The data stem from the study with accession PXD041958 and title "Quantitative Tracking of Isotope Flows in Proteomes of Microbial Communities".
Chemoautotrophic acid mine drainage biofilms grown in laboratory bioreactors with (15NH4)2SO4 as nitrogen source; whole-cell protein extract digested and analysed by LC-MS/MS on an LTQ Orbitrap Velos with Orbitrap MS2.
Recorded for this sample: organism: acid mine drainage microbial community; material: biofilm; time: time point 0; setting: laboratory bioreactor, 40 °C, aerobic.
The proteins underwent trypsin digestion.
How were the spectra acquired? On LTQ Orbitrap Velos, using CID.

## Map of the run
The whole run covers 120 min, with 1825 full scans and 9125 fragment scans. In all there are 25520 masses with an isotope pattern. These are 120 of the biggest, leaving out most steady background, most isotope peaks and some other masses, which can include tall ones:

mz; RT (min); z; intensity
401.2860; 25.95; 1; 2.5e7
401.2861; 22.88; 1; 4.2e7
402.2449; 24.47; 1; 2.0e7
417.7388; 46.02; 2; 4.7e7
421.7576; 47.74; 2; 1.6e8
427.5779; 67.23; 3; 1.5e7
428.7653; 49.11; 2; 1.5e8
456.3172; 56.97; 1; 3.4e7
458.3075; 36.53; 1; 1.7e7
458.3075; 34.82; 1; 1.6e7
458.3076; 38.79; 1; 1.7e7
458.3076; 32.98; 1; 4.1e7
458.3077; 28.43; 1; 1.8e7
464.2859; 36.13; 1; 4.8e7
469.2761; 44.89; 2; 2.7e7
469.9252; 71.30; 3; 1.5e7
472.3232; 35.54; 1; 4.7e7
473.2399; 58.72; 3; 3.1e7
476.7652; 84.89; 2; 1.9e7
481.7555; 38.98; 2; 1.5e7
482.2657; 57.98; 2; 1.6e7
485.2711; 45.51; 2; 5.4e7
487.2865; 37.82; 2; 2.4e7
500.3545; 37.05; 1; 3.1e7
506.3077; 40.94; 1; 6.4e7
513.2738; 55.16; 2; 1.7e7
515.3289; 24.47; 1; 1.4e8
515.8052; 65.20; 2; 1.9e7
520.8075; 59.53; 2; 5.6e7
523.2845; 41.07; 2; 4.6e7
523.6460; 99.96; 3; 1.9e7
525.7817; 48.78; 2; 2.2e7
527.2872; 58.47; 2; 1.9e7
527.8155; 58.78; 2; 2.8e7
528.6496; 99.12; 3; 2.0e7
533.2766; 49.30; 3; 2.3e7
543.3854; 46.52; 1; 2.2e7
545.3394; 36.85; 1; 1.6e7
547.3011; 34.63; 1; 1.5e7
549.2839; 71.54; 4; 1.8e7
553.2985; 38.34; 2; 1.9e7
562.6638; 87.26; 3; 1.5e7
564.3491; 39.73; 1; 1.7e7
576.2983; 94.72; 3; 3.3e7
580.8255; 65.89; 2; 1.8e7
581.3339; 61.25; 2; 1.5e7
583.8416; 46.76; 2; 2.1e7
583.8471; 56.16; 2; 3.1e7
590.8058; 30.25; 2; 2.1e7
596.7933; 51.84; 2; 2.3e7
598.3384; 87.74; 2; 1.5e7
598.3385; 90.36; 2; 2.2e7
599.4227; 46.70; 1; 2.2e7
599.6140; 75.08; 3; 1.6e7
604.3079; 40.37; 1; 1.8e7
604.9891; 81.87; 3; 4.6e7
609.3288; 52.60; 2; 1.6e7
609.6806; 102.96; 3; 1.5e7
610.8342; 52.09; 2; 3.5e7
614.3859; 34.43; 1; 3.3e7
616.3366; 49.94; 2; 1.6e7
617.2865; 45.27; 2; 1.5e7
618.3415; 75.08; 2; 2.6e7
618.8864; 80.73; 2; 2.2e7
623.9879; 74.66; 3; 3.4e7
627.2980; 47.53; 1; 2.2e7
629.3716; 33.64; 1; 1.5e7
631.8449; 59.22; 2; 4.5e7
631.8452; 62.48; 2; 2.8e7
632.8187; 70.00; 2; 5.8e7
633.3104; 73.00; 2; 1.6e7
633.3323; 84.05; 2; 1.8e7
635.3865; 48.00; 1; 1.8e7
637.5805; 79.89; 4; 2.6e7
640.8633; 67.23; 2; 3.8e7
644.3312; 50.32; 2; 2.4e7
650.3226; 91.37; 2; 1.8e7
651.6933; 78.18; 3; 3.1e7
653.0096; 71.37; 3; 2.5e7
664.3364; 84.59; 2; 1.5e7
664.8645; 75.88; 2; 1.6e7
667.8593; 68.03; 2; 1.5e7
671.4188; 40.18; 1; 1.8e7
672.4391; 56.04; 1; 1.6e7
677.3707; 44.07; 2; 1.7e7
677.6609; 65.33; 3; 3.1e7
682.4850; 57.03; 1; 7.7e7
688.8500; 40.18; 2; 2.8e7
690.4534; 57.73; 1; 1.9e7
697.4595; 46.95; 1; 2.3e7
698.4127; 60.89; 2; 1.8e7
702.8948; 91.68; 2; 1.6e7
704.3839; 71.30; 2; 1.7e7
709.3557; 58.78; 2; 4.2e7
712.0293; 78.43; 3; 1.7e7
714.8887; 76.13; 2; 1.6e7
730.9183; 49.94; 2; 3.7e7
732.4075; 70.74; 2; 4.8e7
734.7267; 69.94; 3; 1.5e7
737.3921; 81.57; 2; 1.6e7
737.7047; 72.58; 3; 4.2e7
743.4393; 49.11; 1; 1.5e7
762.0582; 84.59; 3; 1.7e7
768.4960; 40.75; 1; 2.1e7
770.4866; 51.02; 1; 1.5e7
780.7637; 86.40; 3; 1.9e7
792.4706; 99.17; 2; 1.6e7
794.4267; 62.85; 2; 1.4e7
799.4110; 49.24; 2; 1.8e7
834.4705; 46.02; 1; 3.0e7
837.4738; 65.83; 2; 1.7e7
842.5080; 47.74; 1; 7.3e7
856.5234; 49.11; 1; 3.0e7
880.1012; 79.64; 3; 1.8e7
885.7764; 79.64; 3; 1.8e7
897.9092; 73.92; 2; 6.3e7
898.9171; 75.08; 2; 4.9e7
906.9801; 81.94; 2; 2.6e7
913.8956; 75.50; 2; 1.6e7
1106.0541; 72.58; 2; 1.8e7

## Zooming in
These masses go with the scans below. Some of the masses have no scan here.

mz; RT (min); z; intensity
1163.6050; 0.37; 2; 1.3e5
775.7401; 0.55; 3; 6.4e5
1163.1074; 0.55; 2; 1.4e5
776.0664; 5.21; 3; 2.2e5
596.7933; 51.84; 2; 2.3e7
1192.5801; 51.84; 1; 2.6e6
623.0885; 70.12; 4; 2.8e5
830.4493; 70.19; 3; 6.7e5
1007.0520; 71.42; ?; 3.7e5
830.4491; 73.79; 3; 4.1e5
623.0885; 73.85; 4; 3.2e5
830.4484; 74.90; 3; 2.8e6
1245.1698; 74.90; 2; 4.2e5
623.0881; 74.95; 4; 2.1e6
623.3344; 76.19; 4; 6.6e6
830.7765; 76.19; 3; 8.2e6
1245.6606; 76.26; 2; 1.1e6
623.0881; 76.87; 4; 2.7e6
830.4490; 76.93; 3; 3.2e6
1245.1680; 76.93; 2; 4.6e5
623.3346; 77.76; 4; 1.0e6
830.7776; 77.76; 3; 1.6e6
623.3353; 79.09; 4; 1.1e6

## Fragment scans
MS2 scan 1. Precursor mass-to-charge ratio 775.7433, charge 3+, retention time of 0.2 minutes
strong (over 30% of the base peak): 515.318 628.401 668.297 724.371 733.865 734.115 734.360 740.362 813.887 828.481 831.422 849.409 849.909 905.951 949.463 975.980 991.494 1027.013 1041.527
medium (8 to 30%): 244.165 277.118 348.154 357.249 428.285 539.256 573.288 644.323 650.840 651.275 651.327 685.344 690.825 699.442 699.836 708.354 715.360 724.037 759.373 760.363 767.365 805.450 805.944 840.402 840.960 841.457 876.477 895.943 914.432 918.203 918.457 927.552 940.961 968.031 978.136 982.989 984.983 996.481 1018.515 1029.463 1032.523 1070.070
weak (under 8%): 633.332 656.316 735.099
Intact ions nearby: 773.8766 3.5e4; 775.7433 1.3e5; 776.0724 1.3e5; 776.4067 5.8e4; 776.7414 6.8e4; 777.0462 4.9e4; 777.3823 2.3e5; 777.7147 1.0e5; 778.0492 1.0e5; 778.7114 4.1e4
Ion assignments: y2 +PK = 244.165, y3 +L = 357.249, y4 +A = 428.285, y5 +S = 515.318, y6 +I = 628.401, y7 +A = 699.442, y8 +E = 828.481, y9 +V = 927.552, y19²⁺ = 968.031, y21²⁺ +GF = 1070.070, b13²⁺ = 656.316, b14²⁺ +S = 699.836, b16²⁺ +VE = 813.887, b17²⁺ +A = 849.409, b18²⁺ +I = 905.951, b19²⁺ +S = 949.463, b20²⁺ +A = 984.983, b21²⁺ +L = 1041.527, b14-H2O²⁺ = 690.825, b15-H2O²⁺ = 740.362, b17-H2O²⁺ = 840.402, b19-NH3²⁺ = 940.961, b20-H2O²⁺ = 975.980, b21-H2O²⁺ = 1032.523, b17²⁺ M+1 = 849.909
ID: DAGFDTLQAIAHASVEAISALPK (prob. 0.99)

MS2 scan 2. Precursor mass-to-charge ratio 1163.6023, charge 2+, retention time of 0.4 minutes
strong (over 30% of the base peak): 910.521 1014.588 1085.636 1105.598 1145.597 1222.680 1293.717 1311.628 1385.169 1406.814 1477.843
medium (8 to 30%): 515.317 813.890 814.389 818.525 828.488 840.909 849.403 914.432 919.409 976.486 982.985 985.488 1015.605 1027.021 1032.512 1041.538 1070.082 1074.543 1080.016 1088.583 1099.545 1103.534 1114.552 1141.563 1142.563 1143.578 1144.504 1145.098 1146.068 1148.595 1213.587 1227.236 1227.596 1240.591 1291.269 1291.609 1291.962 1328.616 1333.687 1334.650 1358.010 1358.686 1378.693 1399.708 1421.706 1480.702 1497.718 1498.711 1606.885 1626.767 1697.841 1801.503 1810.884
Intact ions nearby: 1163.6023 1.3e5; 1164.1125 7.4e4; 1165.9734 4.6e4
Ion assignments: y5 = 515.317, y8 +EAI = 828.488, y10 +SV = 1014.588, y11 +A = 1085.636, y12 +H = 1222.680, y13 +A = 1293.717, y14 +I = 1406.814, y15 +A = 1477.843, y18²⁺ +TLQ = 910.521, y21²⁺ +GFD = 1070.082, y22²⁺ +A = 1105.598, b9 = 919.409, b10 +I = 1032.512, b11 +A = 1103.534, b12 +H = 1240.591, b13 +A = 1311.628, b15 +SV = 1497.718, b16 +E = 1626.767, b16²⁺ = 813.890, b17 +A = 1697.841, b17²⁺ = 849.403, b18 +I = 1810.884, b21²⁺ +SAL = 1041.538, b15-NH3 = 1480.702, b17-NH3²⁺ = 840.909, b20-NH3²⁺ = 976.486, b16²⁺ M+1 = 814.389, b15 M+1 = 1498.711
ID: DAGFDTLQAIAHASVEAISALPK isolated at M+1 (prob. 0.99)

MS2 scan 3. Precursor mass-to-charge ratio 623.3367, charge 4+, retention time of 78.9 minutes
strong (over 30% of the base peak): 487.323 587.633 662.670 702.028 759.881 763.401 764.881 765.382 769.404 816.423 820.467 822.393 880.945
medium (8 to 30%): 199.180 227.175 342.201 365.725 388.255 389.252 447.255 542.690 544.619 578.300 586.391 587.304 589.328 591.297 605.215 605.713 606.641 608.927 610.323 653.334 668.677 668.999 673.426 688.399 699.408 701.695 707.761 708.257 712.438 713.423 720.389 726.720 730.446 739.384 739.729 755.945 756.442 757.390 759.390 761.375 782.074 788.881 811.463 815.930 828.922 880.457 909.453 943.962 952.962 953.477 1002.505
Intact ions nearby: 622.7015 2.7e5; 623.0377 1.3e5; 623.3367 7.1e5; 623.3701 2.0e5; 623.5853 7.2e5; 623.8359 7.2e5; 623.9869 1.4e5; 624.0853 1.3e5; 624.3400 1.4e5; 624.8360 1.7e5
Ion assignments: y3 +LQK = 388.255, y4 +V = 487.323, y5 +V = 586.391, y6 +S = 673.426, y7 +G = 730.446, y7²⁺ = 365.725, y21³⁺ = 769.404, b14²⁺ = 759.881, b15²⁺ +L = 816.423, b15³⁺ = 544.619, b16²⁺ +E = 880.945, b16³⁺ = 587.633, b17²⁺ +G = 909.453, b17³⁺ = 606.641, b18²⁺ +S = 952.962, b19²⁺ +V = 1002.505, b19³⁺ = 668.677, b20³⁺ +V = 701.695, b21³⁺ +L = 739.384, b22³⁺ +Q = 782.074, y7-H2O = 712.438, y7-NH3 = 713.423, b18-H2O²⁺ = 943.962, b20³⁺ M+1 = 702.028
ID: ALEEPLRQ[Deamidated]ISHN[Deamidated]AGLEGSVVLQK (prob. 0.80)

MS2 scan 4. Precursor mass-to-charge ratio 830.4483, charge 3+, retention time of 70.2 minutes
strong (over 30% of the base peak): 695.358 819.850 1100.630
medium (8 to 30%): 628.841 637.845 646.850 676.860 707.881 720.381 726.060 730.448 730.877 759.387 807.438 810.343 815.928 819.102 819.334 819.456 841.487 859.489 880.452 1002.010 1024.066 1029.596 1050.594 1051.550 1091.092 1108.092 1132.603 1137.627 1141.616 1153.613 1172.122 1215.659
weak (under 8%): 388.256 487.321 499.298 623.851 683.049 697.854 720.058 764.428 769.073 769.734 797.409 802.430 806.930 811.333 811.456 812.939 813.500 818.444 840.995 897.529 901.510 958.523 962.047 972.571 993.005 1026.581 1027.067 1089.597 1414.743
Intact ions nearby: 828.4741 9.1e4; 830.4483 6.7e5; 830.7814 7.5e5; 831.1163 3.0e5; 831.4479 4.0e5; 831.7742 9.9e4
Ion assignments: y3 +LQK = 388.256, y4 +V = 487.321, y7 +GSV = 730.448, y8 +E = 859.489, y9 +L = 972.571, y10 +G = 1029.596, y11 +A = 1100.630, y12 +N[Deamidated] = 1215.659, y13²⁺ +H = 676.860, y14²⁺ +S = 720.381, y19²⁺ = 1024.066, y20³⁺ +E = 726.060, y21³⁺ +E = 769.073, b9 = 1050.594, b10 +S = 1137.627, b11²⁺ +H = 637.845, b12²⁺ +N[Deamidated] = 695.358, b13²⁺ +A = 730.877, b14²⁺ +G = 759.387, b15²⁺ +L = 815.928, b16²⁺ +E = 880.452, b19²⁺ +GSV = 1002.010, b20²⁺ +V = 1051.550, b21²⁺ +L = 1108.092, b22²⁺ +Q = 1172.122, y8-H2O = 841.487, b11-H2O²⁺ = 628.841, b15-H2O²⁺ = 806.930, b19-H2O²⁺ = 993.005, b15-H2O²⁺ M+1 = 807.438
ID: ALEEPLRQISHN[Deamidated]AGLEGSVVLQK (prob. 0.99)

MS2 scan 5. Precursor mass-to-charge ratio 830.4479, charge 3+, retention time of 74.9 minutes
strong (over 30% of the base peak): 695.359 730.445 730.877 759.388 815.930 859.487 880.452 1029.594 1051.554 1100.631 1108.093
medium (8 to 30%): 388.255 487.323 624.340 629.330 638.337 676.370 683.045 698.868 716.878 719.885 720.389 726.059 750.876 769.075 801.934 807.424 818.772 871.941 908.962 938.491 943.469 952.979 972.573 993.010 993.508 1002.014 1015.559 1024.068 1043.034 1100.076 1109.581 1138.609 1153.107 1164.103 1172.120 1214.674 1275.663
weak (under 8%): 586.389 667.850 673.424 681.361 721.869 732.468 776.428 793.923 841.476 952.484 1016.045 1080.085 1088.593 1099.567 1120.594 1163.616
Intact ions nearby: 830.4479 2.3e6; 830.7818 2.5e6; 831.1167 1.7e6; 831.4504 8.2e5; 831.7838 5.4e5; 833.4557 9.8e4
Same precursor as scan 4, but 5 min later. A modification may sit on another residue here, which would move the fragments between the two sites. The peaks in common include scan 4's y7, y8, y9, y10, y11, y19²⁺, y20³⁺ and y21³⁺.
Ion assignments: y3 +LQK = 388.255, y4 +V = 487.323, y5 +V = 586.389, y6 +S = 673.424, y7 +G = 730.445, y8 +E = 859.487, y9 +L = 972.573, y10 +G = 1029.594, y11 +A = 1100.631, y12 +N = 1214.674, y13²⁺ +H = 676.370, y14²⁺ +S = 719.885, y15²⁺ +I = 776.428, y19²⁺ = 1024.068, y20²⁺ +E = 1088.593, y20³⁺ = 726.059, y21²⁺ +E = 1153.107, y21³⁺ = 769.075, b8 = 938.491, b10 +IS = 1138.609, b11 +H = 1275.663, b11²⁺ = 638.337, b12²⁺ +N = 695.359, b13²⁺ +A = 730.877, b14²⁺ +G = 759.388, b15²⁺ +L = 815.930, b16²⁺ +E = 880.452, b17²⁺ +G = 908.962, b18²⁺ +S = 952.484, b19²⁺ +V = 1002.014, b20²⁺ +V = 1051.554, b21²⁺ +L = 1108.093, b22²⁺ +Q = 1172.120, y8-H2O = 841.476, y13-NH3²⁺ = 667.850, y19-NH3²⁺ = 1015.559, y20-NH3²⁺ = 1080.085, b10-H2O = 1120.594, b11-H2O²⁺ = 629.330, b13-H2O²⁺ = 721.869, b14-NH3²⁺ = 750.876, b15-NH3²⁺ = 807.424, b16-NH3²⁺ = 871.941, b18-H2O²⁺ = 943.469, b19-H2O²⁺ = 993.010, b19-NH3²⁺ = 993.508, b20-NH3²⁺ = 1043.034, b21-NH3²⁺ = 1099.567, y14²⁺ M+1 = 720.389, b18²⁺ M+1 = 952.979, b21-NH3²⁺ M+1 = 1100.076
ID: ALEEPLRQ[Deamidated]ISHNAGLEGSVVLQK (prob. 0.95)

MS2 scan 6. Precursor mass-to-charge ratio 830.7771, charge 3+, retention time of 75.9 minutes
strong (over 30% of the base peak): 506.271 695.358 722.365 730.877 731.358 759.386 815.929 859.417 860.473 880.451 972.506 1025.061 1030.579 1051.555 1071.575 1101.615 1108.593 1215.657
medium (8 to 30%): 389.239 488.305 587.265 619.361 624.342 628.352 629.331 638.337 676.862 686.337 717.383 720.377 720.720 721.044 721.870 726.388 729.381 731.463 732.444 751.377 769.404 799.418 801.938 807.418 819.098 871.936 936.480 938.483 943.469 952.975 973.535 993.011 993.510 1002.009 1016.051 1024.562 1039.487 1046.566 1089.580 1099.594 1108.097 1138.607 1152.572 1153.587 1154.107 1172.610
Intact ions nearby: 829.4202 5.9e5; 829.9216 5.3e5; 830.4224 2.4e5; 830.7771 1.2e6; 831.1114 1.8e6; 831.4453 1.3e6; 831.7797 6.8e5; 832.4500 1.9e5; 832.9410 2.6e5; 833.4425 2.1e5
Against scan 4, the neutral mass is about 0.99 Da heavier. The peaks in common include that scan's b15²⁺, b16²⁺, b19²⁺, b20²⁺, b21²⁺, y12, y13²⁺ and y14²⁺. Moved by the same mass, divided by the ion's charge: scan 4's b10 to 1138.607, b11²⁺ to 638.337, b22²⁺ to 1172.610, y3 to 389.239, y4 to 488.305.
Ion assignments: y3 +LQ[Deamidated]K = 389.239, y4 +V = 488.305, y8 = 860.473, y10 +GL = 1030.579, y11 +A = 1101.615, y12 +N = 1215.657, y13²⁺ +H = 676.862, y14²⁺ +S = 720.377, y19²⁺ = 1024.562, y20³⁺ +E = 726.388, y21³⁺ +E = 769.404, b8 = 938.483, b10 +IS = 1138.607, b11²⁺ +H = 638.337, b12²⁺ +N = 695.358, b13²⁺ +A = 730.877, b14²⁺ +G = 759.386, b15²⁺ +L = 815.929, b16²⁺ +E = 880.451, b19²⁺ +GSV = 1002.009, b20²⁺ +V = 1051.555, b21²⁺ +L = 1108.097, b22²⁺ +Q[Deamidated] = 1172.610, y19-NH3²⁺ = 1016.051, b11-H2O²⁺ = 629.331, b13-H2O²⁺ = 721.870, b13-NH3²⁺ = 722.365, b15-NH3²⁺ = 807.418, b16-NH3²⁺ = 871.936, b18-H2O²⁺ = 943.469, b19-H2O²⁺ = 993.011, b19-NH3²⁺ = 993.510, y19²⁺ M+1 = 1025.061, b21²⁺ M+1 = 1108.593
ID: ALEEPLRQ[Deamidated]ISHNAGLEGSVVLQ[Deamidated]K (prob. 0.95)

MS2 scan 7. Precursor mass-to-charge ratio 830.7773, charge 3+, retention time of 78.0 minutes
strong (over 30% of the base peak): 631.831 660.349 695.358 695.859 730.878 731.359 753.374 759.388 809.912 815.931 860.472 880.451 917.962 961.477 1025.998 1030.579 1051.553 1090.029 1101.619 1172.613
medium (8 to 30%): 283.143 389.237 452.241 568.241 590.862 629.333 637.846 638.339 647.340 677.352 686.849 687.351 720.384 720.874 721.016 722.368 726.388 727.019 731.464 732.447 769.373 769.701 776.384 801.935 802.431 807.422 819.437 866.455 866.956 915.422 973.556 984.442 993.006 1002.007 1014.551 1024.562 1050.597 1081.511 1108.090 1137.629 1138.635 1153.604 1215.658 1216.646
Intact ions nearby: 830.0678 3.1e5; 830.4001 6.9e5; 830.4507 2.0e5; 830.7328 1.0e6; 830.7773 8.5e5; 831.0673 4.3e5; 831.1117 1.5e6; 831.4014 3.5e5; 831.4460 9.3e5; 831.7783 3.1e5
Same precursor as scan 6, but 2 min later. A modification may sit on another residue here, which would move the fragments between the two sites. Recurring here: scan 6's b21²⁺, b22²⁺, y3, y8, y10, y11, y19²⁺ and y20³⁺.
Ion assignments: y3 +LQ[Deamidated]K = 389.237, y8 = 860.472, y9 +L = 973.556, y10 +G = 1030.579, y11 +A = 1101.619, y12 +N[Deamidated] = 1216.646, y13²⁺ +H = 677.352, y14²⁺ +S = 720.874, y19²⁺ = 1024.562, y20³⁺ +E = 726.388, y21²⁺ +E = 1153.604, b9 = 1050.597, b10 +S = 1137.629, b11²⁺ +H = 637.846, b12²⁺ +N[Deamidated] = 695.358, b13²⁺ +A = 730.878, b14²⁺ +G = 759.388, b15²⁺ +L = 815.931, b16²⁺ +E = 880.451, b19²⁺ +GSV = 1002.007, b20²⁺ +V = 1051.553, b21²⁺ +L = 1108.090, b22²⁺ +Q[Deamidated] = 1172.613, b11-NH3²⁺ = 629.333, b12-NH3²⁺ = 686.849, b13-NH3²⁺ = 722.368, b15-NH3²⁺ = 807.422, b19-H2O²⁺ = 993.006, b12-NH3²⁺ M+1 = 687.351, b12²⁺ M+1 = 695.859, b10 M+1 = 1138.635
ID: ALEEPLRQISHN[Deamidated]AGLEGSVVLQ[Deamidated]K (prob. 0.95)

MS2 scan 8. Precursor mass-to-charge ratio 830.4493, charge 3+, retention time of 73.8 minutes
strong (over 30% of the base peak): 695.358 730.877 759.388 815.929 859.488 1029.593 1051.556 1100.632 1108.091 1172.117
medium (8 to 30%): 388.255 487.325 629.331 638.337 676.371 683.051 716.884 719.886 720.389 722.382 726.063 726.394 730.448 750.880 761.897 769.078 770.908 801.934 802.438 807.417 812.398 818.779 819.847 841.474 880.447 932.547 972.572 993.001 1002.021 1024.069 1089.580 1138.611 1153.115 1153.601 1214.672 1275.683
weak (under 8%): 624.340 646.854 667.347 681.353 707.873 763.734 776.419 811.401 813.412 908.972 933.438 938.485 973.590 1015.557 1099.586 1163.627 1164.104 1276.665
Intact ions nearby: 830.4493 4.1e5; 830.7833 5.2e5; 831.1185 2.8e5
Same precursor as scan 4, but 4 min later. A modification may sit on another residue here, which would move the fragments between the two sites. Recurring here: that scan's y7, y8, y9, y10, y11, y19²⁺, y20³⁺ and y21³⁺.
Ion assignments: y3 +LQK = 388.255, y4 +V = 487.325, y7 +GSV = 730.448, y8 +E = 859.488, y9 +L = 972.572, y10 +G = 1029.593, y11 +A = 1100.632, y12 +N = 1214.672, y13²⁺ +H = 676.371, y14²⁺ +S = 719.886, y15²⁺ +I = 776.419, y19²⁺ = 1024.069, y20³⁺ +E = 726.063, y21²⁺ +E = 1153.115, y21³⁺ = 769.078, b8 = 938.485, b10 +IS = 1138.611, b11 +H = 1275.683, b11²⁺ = 638.337, b12²⁺ +N = 695.358, b13²⁺ +A = 730.877, b14²⁺ +G = 759.388, b15²⁺ +L = 815.929, b16²⁺ +E = 880.447, b17²⁺ +G = 908.972, b19²⁺ +SV = 1002.021, b20²⁺ +V = 1051.556, b21²⁺ +L = 1108.091, b22²⁺ +Q = 1172.117, y8-H2O = 841.474, y19-NH3²⁺ = 1015.557, b11-H2O²⁺ = 629.331, b14-NH3²⁺ = 750.880, b15-NH3²⁺ = 807.417, b19-H2O²⁺ = 993.001, b21-NH3²⁺ = 1099.586, y14²⁺ M+1 = 720.389, y20³⁺ M+1 = 726.394
ID: ALEEPLRQ[Deamidated]ISHNAGLEGSVVLQK (prob. 0.95)

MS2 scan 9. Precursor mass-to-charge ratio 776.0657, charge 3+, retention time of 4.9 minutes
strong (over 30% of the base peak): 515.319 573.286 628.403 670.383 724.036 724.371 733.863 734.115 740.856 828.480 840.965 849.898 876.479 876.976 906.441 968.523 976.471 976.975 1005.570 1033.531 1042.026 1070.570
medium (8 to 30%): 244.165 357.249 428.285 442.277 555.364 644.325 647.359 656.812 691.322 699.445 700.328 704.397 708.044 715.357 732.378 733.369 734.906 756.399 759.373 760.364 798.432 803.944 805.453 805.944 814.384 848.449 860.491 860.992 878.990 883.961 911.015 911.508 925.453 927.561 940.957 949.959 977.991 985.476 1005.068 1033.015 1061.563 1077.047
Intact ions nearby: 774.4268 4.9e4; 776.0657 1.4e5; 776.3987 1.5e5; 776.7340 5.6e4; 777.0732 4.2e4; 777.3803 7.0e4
Against scan 1, the neutral mass is about 0.97 Da heavier. Shared peaks include scan 1's y2, y3, y4, y5, y6, y7, y8 and y9. Moved by the same mass, divided by the ion's charge: scan 1's b13²⁺ to 656.812, b14²⁺ to 700.328, b16²⁺ to 814.384, b17²⁺ to 849.898, b18²⁺ to 906.441.
Ion assignments: y2 +PK = 244.165, y3 +L = 357.249, y4 +A = 428.285, y5 +S = 515.319, y6 +I = 628.403, y7 +A = 699.445, y8 +E = 828.480, y9 +V = 927.561, y13²⁺ = 647.359, y16²⁺ +Q[Deamidated]AI = 803.944, y17²⁺ +L = 860.491, y18²⁺ +T = 911.015, y19²⁺ +D = 968.523, y21²⁺ +GF = 1070.570, b13²⁺ = 656.812, b14²⁺ +S = 700.328, b16²⁺ +VE = 814.384, b17²⁺ +A = 849.898, b18²⁺ +I = 906.441, b19²⁺ +S = 949.959, b20²⁺ +A = 985.476, b21²⁺ +L = 1042.026, y20-NH3²⁺ = 1033.531, y21-H2O²⁺ = 1061.563, b14-H2O²⁺ = 691.322, b15-H2O²⁺ = 740.856, b19-H2O²⁺ = 940.957, b20-H2O²⁺ = 976.471, b20-NH3²⁺ = 976.975, b21-H2O²⁺ = 1033.015, y17²⁺ M+1 = 860.992
ID: DAGFDTLQ[Deamidated]AIAHASVEAISALPK (prob. 0.90)

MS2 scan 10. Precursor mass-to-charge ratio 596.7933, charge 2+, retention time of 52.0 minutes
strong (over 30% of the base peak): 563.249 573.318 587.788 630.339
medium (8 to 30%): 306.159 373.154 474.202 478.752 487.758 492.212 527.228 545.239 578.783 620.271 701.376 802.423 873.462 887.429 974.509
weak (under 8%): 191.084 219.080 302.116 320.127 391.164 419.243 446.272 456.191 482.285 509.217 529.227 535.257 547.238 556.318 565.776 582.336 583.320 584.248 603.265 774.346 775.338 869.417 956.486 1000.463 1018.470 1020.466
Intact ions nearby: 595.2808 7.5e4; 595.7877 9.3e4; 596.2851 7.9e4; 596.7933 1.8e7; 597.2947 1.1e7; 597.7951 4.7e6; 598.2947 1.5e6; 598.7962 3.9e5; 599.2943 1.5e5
Ion assignments: y2 +MR = 306.159, y3 +L = 419.243, y5 +PG = 573.318, y6 +G = 630.339, y7 +A = 701.376, y8 +T = 802.423, y9 +A = 873.462, y10 +T = 974.509, y10²⁺ = 487.758, b2 +SM = 219.080, b3 +T = 320.127, b4 +A = 391.164, b5 +T = 492.212, b6 +A = 563.249, b7 +G = 620.271, b9 +PG = 774.346, b10 +L = 887.429, b11 +M = 1018.470, y10-H2O²⁺ = 478.752, b3-H2O = 302.116, b4-H2O = 373.154, b5-H2O = 474.202, b6-H2O = 545.239, b10-H2O = 869.417, b11-H2O = 1000.463, a2 = 191.084, a6 = 535.257, parent-H2O²⁺ = 587.788
ID: SMTATAGPGLMR (prob. 0.99)

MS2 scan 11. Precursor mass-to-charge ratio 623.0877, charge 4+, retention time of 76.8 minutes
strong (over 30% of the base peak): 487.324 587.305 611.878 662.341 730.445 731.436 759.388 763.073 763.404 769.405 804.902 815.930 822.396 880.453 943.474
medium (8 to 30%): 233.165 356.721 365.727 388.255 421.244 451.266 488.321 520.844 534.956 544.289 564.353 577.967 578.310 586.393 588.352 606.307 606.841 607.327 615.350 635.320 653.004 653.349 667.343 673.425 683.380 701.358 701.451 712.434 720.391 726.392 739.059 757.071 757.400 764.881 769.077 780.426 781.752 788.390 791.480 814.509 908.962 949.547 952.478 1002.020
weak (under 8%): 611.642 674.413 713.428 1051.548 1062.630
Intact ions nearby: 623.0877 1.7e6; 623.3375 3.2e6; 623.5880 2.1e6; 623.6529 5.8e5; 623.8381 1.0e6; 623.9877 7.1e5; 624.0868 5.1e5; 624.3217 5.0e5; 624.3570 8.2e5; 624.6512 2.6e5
The same neutral mass as scan 5, in a different charge state, but 2 min later. A modification may sit on another residue here, which would move the fragments between the two sites. The peaks in common include that scan's b19²⁺, b20²⁺, y3, y4, y5, y6, y7 and y21³⁺.
Ion assignments: y3 +LQK = 388.255, y4 +V = 487.324, y5 +V = 586.393, y6 +S = 673.425, y7 +G = 730.445, y7²⁺ = 365.727, y21³⁺ = 769.077, b6 = 653.349, b14²⁺ = 759.388, b15²⁺ +L = 815.930, b15³⁺ = 544.289, b16²⁺ +E = 880.453, b16³⁺ = 587.305, b17²⁺ +G = 908.962, b17³⁺ = 606.307, b18²⁺ +S = 952.478, b18³⁺ = 635.320, b19²⁺ +V = 1002.020, b20²⁺ +V = 1051.548, b21³⁺ +L = 739.059, b22³⁺ +Q = 781.752, y7-H2O = 712.434, y7-H2O²⁺ = 356.721, y8-H2O²⁺ = 421.244, b18-H2O²⁺ = 943.474
ID: ALEEPLRQISHN[Deamidated]AGLEGSVVLQK (prob. 0.55); ALEEPLRQ[Deamidated]ISHNAGLEGSVVLQK (prob. 0.40)
The fragments leave the site open.

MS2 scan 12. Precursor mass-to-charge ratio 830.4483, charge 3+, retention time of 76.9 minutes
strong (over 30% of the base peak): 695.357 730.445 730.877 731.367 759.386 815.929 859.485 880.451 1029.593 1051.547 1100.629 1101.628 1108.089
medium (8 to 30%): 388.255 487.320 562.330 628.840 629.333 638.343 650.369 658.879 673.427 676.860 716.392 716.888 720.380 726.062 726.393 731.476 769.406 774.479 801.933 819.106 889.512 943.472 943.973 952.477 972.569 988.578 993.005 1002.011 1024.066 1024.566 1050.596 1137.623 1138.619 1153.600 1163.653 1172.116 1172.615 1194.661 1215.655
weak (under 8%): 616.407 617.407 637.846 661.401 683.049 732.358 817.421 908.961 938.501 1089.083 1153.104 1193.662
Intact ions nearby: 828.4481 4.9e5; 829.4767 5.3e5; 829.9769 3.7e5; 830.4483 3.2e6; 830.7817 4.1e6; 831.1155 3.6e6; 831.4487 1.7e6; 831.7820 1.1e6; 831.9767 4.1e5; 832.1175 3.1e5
Same precursor as scan 4, but 7 min later. Recurring here: scan 4's y9, y10, y11, y12, y13²⁺, y14²⁺, y19²⁺ and y20³⁺.
Ion assignments: y3 +LQK = 388.255, y4 +V = 487.320, y6 +SV = 673.427, y7 +G = 730.445, y8 +E = 859.485, y9 +L = 972.569, y10 +G = 1029.593, y11 +A = 1100.629, y12 +N[Deamidated] = 1215.655, y13²⁺ +H = 676.860, y14²⁺ +S = 720.380, y19²⁺ = 1024.066, y20³⁺ +E = 726.062, y21²⁺ +E = 1153.104, b9 = 1050.596, b10 +S = 1137.623, b11²⁺ +H = 637.846, b12²⁺ +N[Deamidated] = 695.357, b13²⁺ +A = 730.877, b14²⁺ +G = 759.386, b15²⁺ +L = 815.929, b16²⁺ +E = 880.451, b17²⁺ +G = 908.961, b18²⁺ +S = 952.477, b19²⁺ +V = 1002.011, b20²⁺ +V = 1051.547, b21²⁺ +L = 1108.089, b22²⁺ +Q = 1172.116, b11-H2O²⁺ = 628.840, b11-NH3²⁺ = 629.333, b18-H2O²⁺ = 943.472, b19-H2O²⁺ = 993.005, y20³⁺ M+1 = 726.393, b18-H2O²⁺ M+1 = 943.973, y19²⁺ M+1 = 1024.566, y11 M+1 = 1101.628, b10 M+1 = 1138.619, y21²⁺ M+1 = 1153.600, b22²⁺ M+1 = 1172.615
ID: ALEEPLRQISHN[Deamidated]AGLEGSVVLQK (prob. 0.99)

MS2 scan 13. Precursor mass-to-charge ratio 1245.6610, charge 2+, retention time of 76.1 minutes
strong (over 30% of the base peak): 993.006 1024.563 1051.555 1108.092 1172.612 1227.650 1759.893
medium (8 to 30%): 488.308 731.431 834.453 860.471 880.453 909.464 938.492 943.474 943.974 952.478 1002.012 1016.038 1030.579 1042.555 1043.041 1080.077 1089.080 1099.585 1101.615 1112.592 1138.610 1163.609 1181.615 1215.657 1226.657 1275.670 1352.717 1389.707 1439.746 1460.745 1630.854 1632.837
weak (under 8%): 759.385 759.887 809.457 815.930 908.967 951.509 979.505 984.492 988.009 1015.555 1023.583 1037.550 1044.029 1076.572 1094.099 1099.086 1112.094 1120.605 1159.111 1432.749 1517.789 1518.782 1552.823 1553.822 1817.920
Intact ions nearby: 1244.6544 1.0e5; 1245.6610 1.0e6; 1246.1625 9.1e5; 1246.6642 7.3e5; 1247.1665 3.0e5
Same neutral mass as scan 6, at another charge and at about the same time. Shared peaks include that scan's b21²⁺, b22²⁺, y4, y8, y10, y11, y12 and y19²⁺.
Ion assignments: y4 = 488.308, y7 +GSV = 731.431, y8 +E = 860.471, y10 +GL = 1030.579, y11 +A = 1101.615, y12 +N = 1215.657, y13 +H = 1352.717, y14 +S = 1439.746, y15 +I = 1552.823, y19²⁺ = 1024.563, y20²⁺ +E = 1089.080, b7 = 809.457, b8 +Q[Deamidated] = 938.492, b10 +IS = 1138.610, b11 +H = 1275.670, b12 +N = 1389.707, b13 +A = 1460.745, b14²⁺ +G = 759.385, b15 +L = 1630.854, b15²⁺ = 815.930, b16 +E = 1759.893, b16²⁺ = 880.453, b17²⁺ +G = 908.967, b18²⁺ +S = 952.478, b19²⁺ +V = 1002.012, b20²⁺ +V = 1051.555, b21²⁺ +L = 1108.092, b22²⁺ +Q[Deamidated] = 1172.612, y19-H2O²⁺ = 1015.555, y19-NH3²⁺ = 1016.038, y20-H2O²⁺ = 1080.077, b10-H2O = 1120.605, b18-H2O²⁺ = 943.474, b18-NH3²⁺ = 943.974, b19-H2O²⁺ = 993.006, b20-NH3²⁺ = 1043.041, b21-H2O²⁺ = 1099.086, b21-NH3²⁺ = 1099.585, b22-H2O²⁺ = 1163.609, a13 = 1432.749, b14²⁺ M+1 = 759.887, b17²⁺ M+1 = 909.464, y15 M+1 = 1553.822
ID: ALEEPLRQ[Deamidated]ISHNAGLEGSVVLQ[Deamidated]K (prob. 0.98)

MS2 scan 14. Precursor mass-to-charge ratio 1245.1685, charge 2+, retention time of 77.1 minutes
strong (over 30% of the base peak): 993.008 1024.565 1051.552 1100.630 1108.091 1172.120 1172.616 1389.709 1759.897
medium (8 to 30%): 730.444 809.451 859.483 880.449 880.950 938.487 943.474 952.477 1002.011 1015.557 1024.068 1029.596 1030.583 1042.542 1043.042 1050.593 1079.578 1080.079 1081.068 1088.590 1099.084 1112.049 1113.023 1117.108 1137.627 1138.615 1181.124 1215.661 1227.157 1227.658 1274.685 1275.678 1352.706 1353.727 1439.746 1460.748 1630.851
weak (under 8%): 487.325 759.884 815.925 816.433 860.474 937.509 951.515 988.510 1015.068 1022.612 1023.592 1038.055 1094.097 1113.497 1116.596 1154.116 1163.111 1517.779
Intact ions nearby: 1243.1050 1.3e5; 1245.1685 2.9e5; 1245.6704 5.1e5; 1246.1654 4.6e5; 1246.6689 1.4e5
Same neutral mass as scan 5, at another charge, but 2 min later. A modification may sit on another residue here, which would move the fragments between the two sites. Shared peaks include that scan's b22²⁺, y4, y7, y8, y10, y11, y19²⁺ and y20²⁺.
Ion assignments: y4 = 487.325, y7 +GSV = 730.444, y8 +E = 859.483, y10 +GL = 1029.596, y11 +A = 1100.630, y12 +N[Deamidated] = 1215.661, y13 +H = 1352.706, y14 +S = 1439.746, y19²⁺ = 1024.068, y20²⁺ +E = 1088.590, b7 = 809.451, b8 +Q = 937.509, b9 +I = 1050.593, b10 +S = 1137.627, b11 +H = 1274.685, b12 +N[Deamidated] = 1389.709, b13 +A = 1460.748, b14 +G = 1517.779, b15 +L = 1630.851, b15²⁺ = 815.925, b16 +E = 1759.897, b16²⁺ = 880.449, b18²⁺ +GS = 952.477, b19²⁺ +V = 1002.011, b20²⁺ +V = 1051.552, b21²⁺ +L = 1108.091, b22²⁺ +Q = 1172.120, y19-H2O²⁺ = 1015.068, y19-NH3²⁺ = 1015.557, y20-H2O²⁺ = 1079.578, y20-NH3²⁺ = 1080.079, b18-H2O²⁺ = 943.474, b19-H2O²⁺ = 993.008, b20-H2O²⁺ = 1042.542, b20-NH3²⁺ = 1043.042, b21-H2O²⁺ = 1099.084, b22-H2O²⁺ = 1163.111, b15²⁺ M+1 = 816.433, b16²⁺ M+1 = 880.950, y19²⁺ M+1 = 1024.565, b22²⁺ M+1 = 1172.616, b11 M+1 = 1275.678
ID: ALEEPLRQISHN[Deamidated]AGLEGSVVLQK (prob. 0.99)

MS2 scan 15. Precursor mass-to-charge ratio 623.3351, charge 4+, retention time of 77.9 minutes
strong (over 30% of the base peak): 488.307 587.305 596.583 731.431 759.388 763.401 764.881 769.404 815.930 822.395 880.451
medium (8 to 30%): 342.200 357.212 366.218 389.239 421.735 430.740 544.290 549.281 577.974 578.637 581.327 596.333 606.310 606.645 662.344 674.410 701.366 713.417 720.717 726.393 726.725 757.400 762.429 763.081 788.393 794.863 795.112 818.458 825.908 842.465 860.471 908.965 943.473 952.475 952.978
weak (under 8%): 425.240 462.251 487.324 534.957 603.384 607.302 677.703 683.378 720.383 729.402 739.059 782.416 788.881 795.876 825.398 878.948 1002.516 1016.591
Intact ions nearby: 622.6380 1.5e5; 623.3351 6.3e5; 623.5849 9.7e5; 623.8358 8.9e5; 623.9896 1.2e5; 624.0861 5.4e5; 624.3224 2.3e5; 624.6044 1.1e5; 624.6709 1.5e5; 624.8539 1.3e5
Same neutral mass as scan 7, in a different charge state and at about the same time. A modification may sit on another residue here, which would move the fragments between the two sites. Shared peaks include that scan's b14²⁺, b15²⁺, b16²⁺, y3, y8 and y20³⁺.
Ion assignments: y3 +LQ[Deamidated]K = 389.239, y4 +V = 488.307, y6 +SV = 674.410, y7 +G = 731.431, y7²⁺ = 366.218, y8 +E = 860.471, y8²⁺ = 430.740, y14²⁺ = 720.383, y19³⁺ = 683.378, y20³⁺ +E = 726.393, y21³⁺ +E = 769.404, b14²⁺ = 759.388, b15²⁺ +L = 815.930, b15³⁺ = 544.290, b16²⁺ +E = 880.451, b16³⁺ = 587.305, b17²⁺ +G = 908.965, b17³⁺ = 606.310, b18²⁺ +S = 952.475, b20³⁺ +VV = 701.366, b21³⁺ +L = 739.059, y7-H2O = 713.417, y7-H2O²⁺ = 357.212, y8-H2O = 842.465, y8-H2O²⁺ = 421.735, b18-H2O²⁺ = 943.473, int VLQ[Deamidated] = 342.200, b17³⁺ M+1 = 606.645, y20³⁺ M+1 = 726.725, b18²⁺ M+1 = 952.978
ID: ALEEPLRQ[Deamidated]ISHNAGLEGSVVLQ[Deamidated]K (prob. 0.60); ALEEPLRQISHN[Deamidated]AGLEGSVVLQ[Deamidated]K (prob. 0.25)
The fragments leave the site open.

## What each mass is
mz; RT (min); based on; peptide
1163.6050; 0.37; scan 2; DAGFDTLQAIAHASVEAISALPK isolated at M+1
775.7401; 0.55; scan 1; DAGFDTLQAIAHASVEAISALPK
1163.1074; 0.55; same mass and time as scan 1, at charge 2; DAGFDTLQAIAHASVEAISALPK
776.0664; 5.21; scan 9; DAGFDTLQ[Deamidated]AIAHASVEAISALPK
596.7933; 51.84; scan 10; SMTATAGPGLMR
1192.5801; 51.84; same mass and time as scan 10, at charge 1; SMTATAGPGLMR
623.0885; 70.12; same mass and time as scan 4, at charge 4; ALEEPLRQISHN[Deamidated]AGLEGSVVLQK
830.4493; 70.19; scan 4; ALEEPLRQISHN[Deamidated]AGLEGSVVLQK
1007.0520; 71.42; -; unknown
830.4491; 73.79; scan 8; ALEEPLRQ[Deamidated]ISHNAGLEGSVVLQK
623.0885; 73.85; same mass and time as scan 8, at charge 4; ALEEPLRQ[Deamidated]ISHNAGLEGSVVLQK
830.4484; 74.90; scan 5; ALEEPLRQ[Deamidated]ISHNAGLEGSVVLQK
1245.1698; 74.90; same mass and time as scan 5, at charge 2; ALEEPLRQ[Deamidated]ISHNAGLEGSVVLQK
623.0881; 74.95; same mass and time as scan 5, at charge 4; ALEEPLRQ[Deamidated]ISHNAGLEGSVVLQK
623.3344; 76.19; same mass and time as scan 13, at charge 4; ALEEPLRQ[Deamidated]ISHNAGLEGSVVLQ[Deamidated]K
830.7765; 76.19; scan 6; ALEEPLRQ[Deamidated]ISHNAGLEGSVVLQ[Deamidated]K
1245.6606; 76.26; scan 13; ALEEPLRQ[Deamidated]ISHNAGLEGSVVLQ[Deamidated]K
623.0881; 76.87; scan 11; ALEEPLRQISHN[Deamidated]AGLEGSVVLQK (site uncertain)
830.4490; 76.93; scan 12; ALEEPLRQISHN[Deamidated]AGLEGSVVLQK
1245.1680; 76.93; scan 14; ALEEPLRQISHN[Deamidated]AGLEGSVVLQK
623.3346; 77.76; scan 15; ALEEPLRQ[Deamidated]ISHNAGLEGSVVLQ[Deamidated]K (site uncertain)
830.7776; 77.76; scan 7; ALEEPLRQISHN[Deamidated]AGLEGSVVLQ[Deamidated]K
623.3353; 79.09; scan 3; ALEEPLRQ[Deamidated]ISHN[Deamidated]AGLEGSVVLQK (uncertain)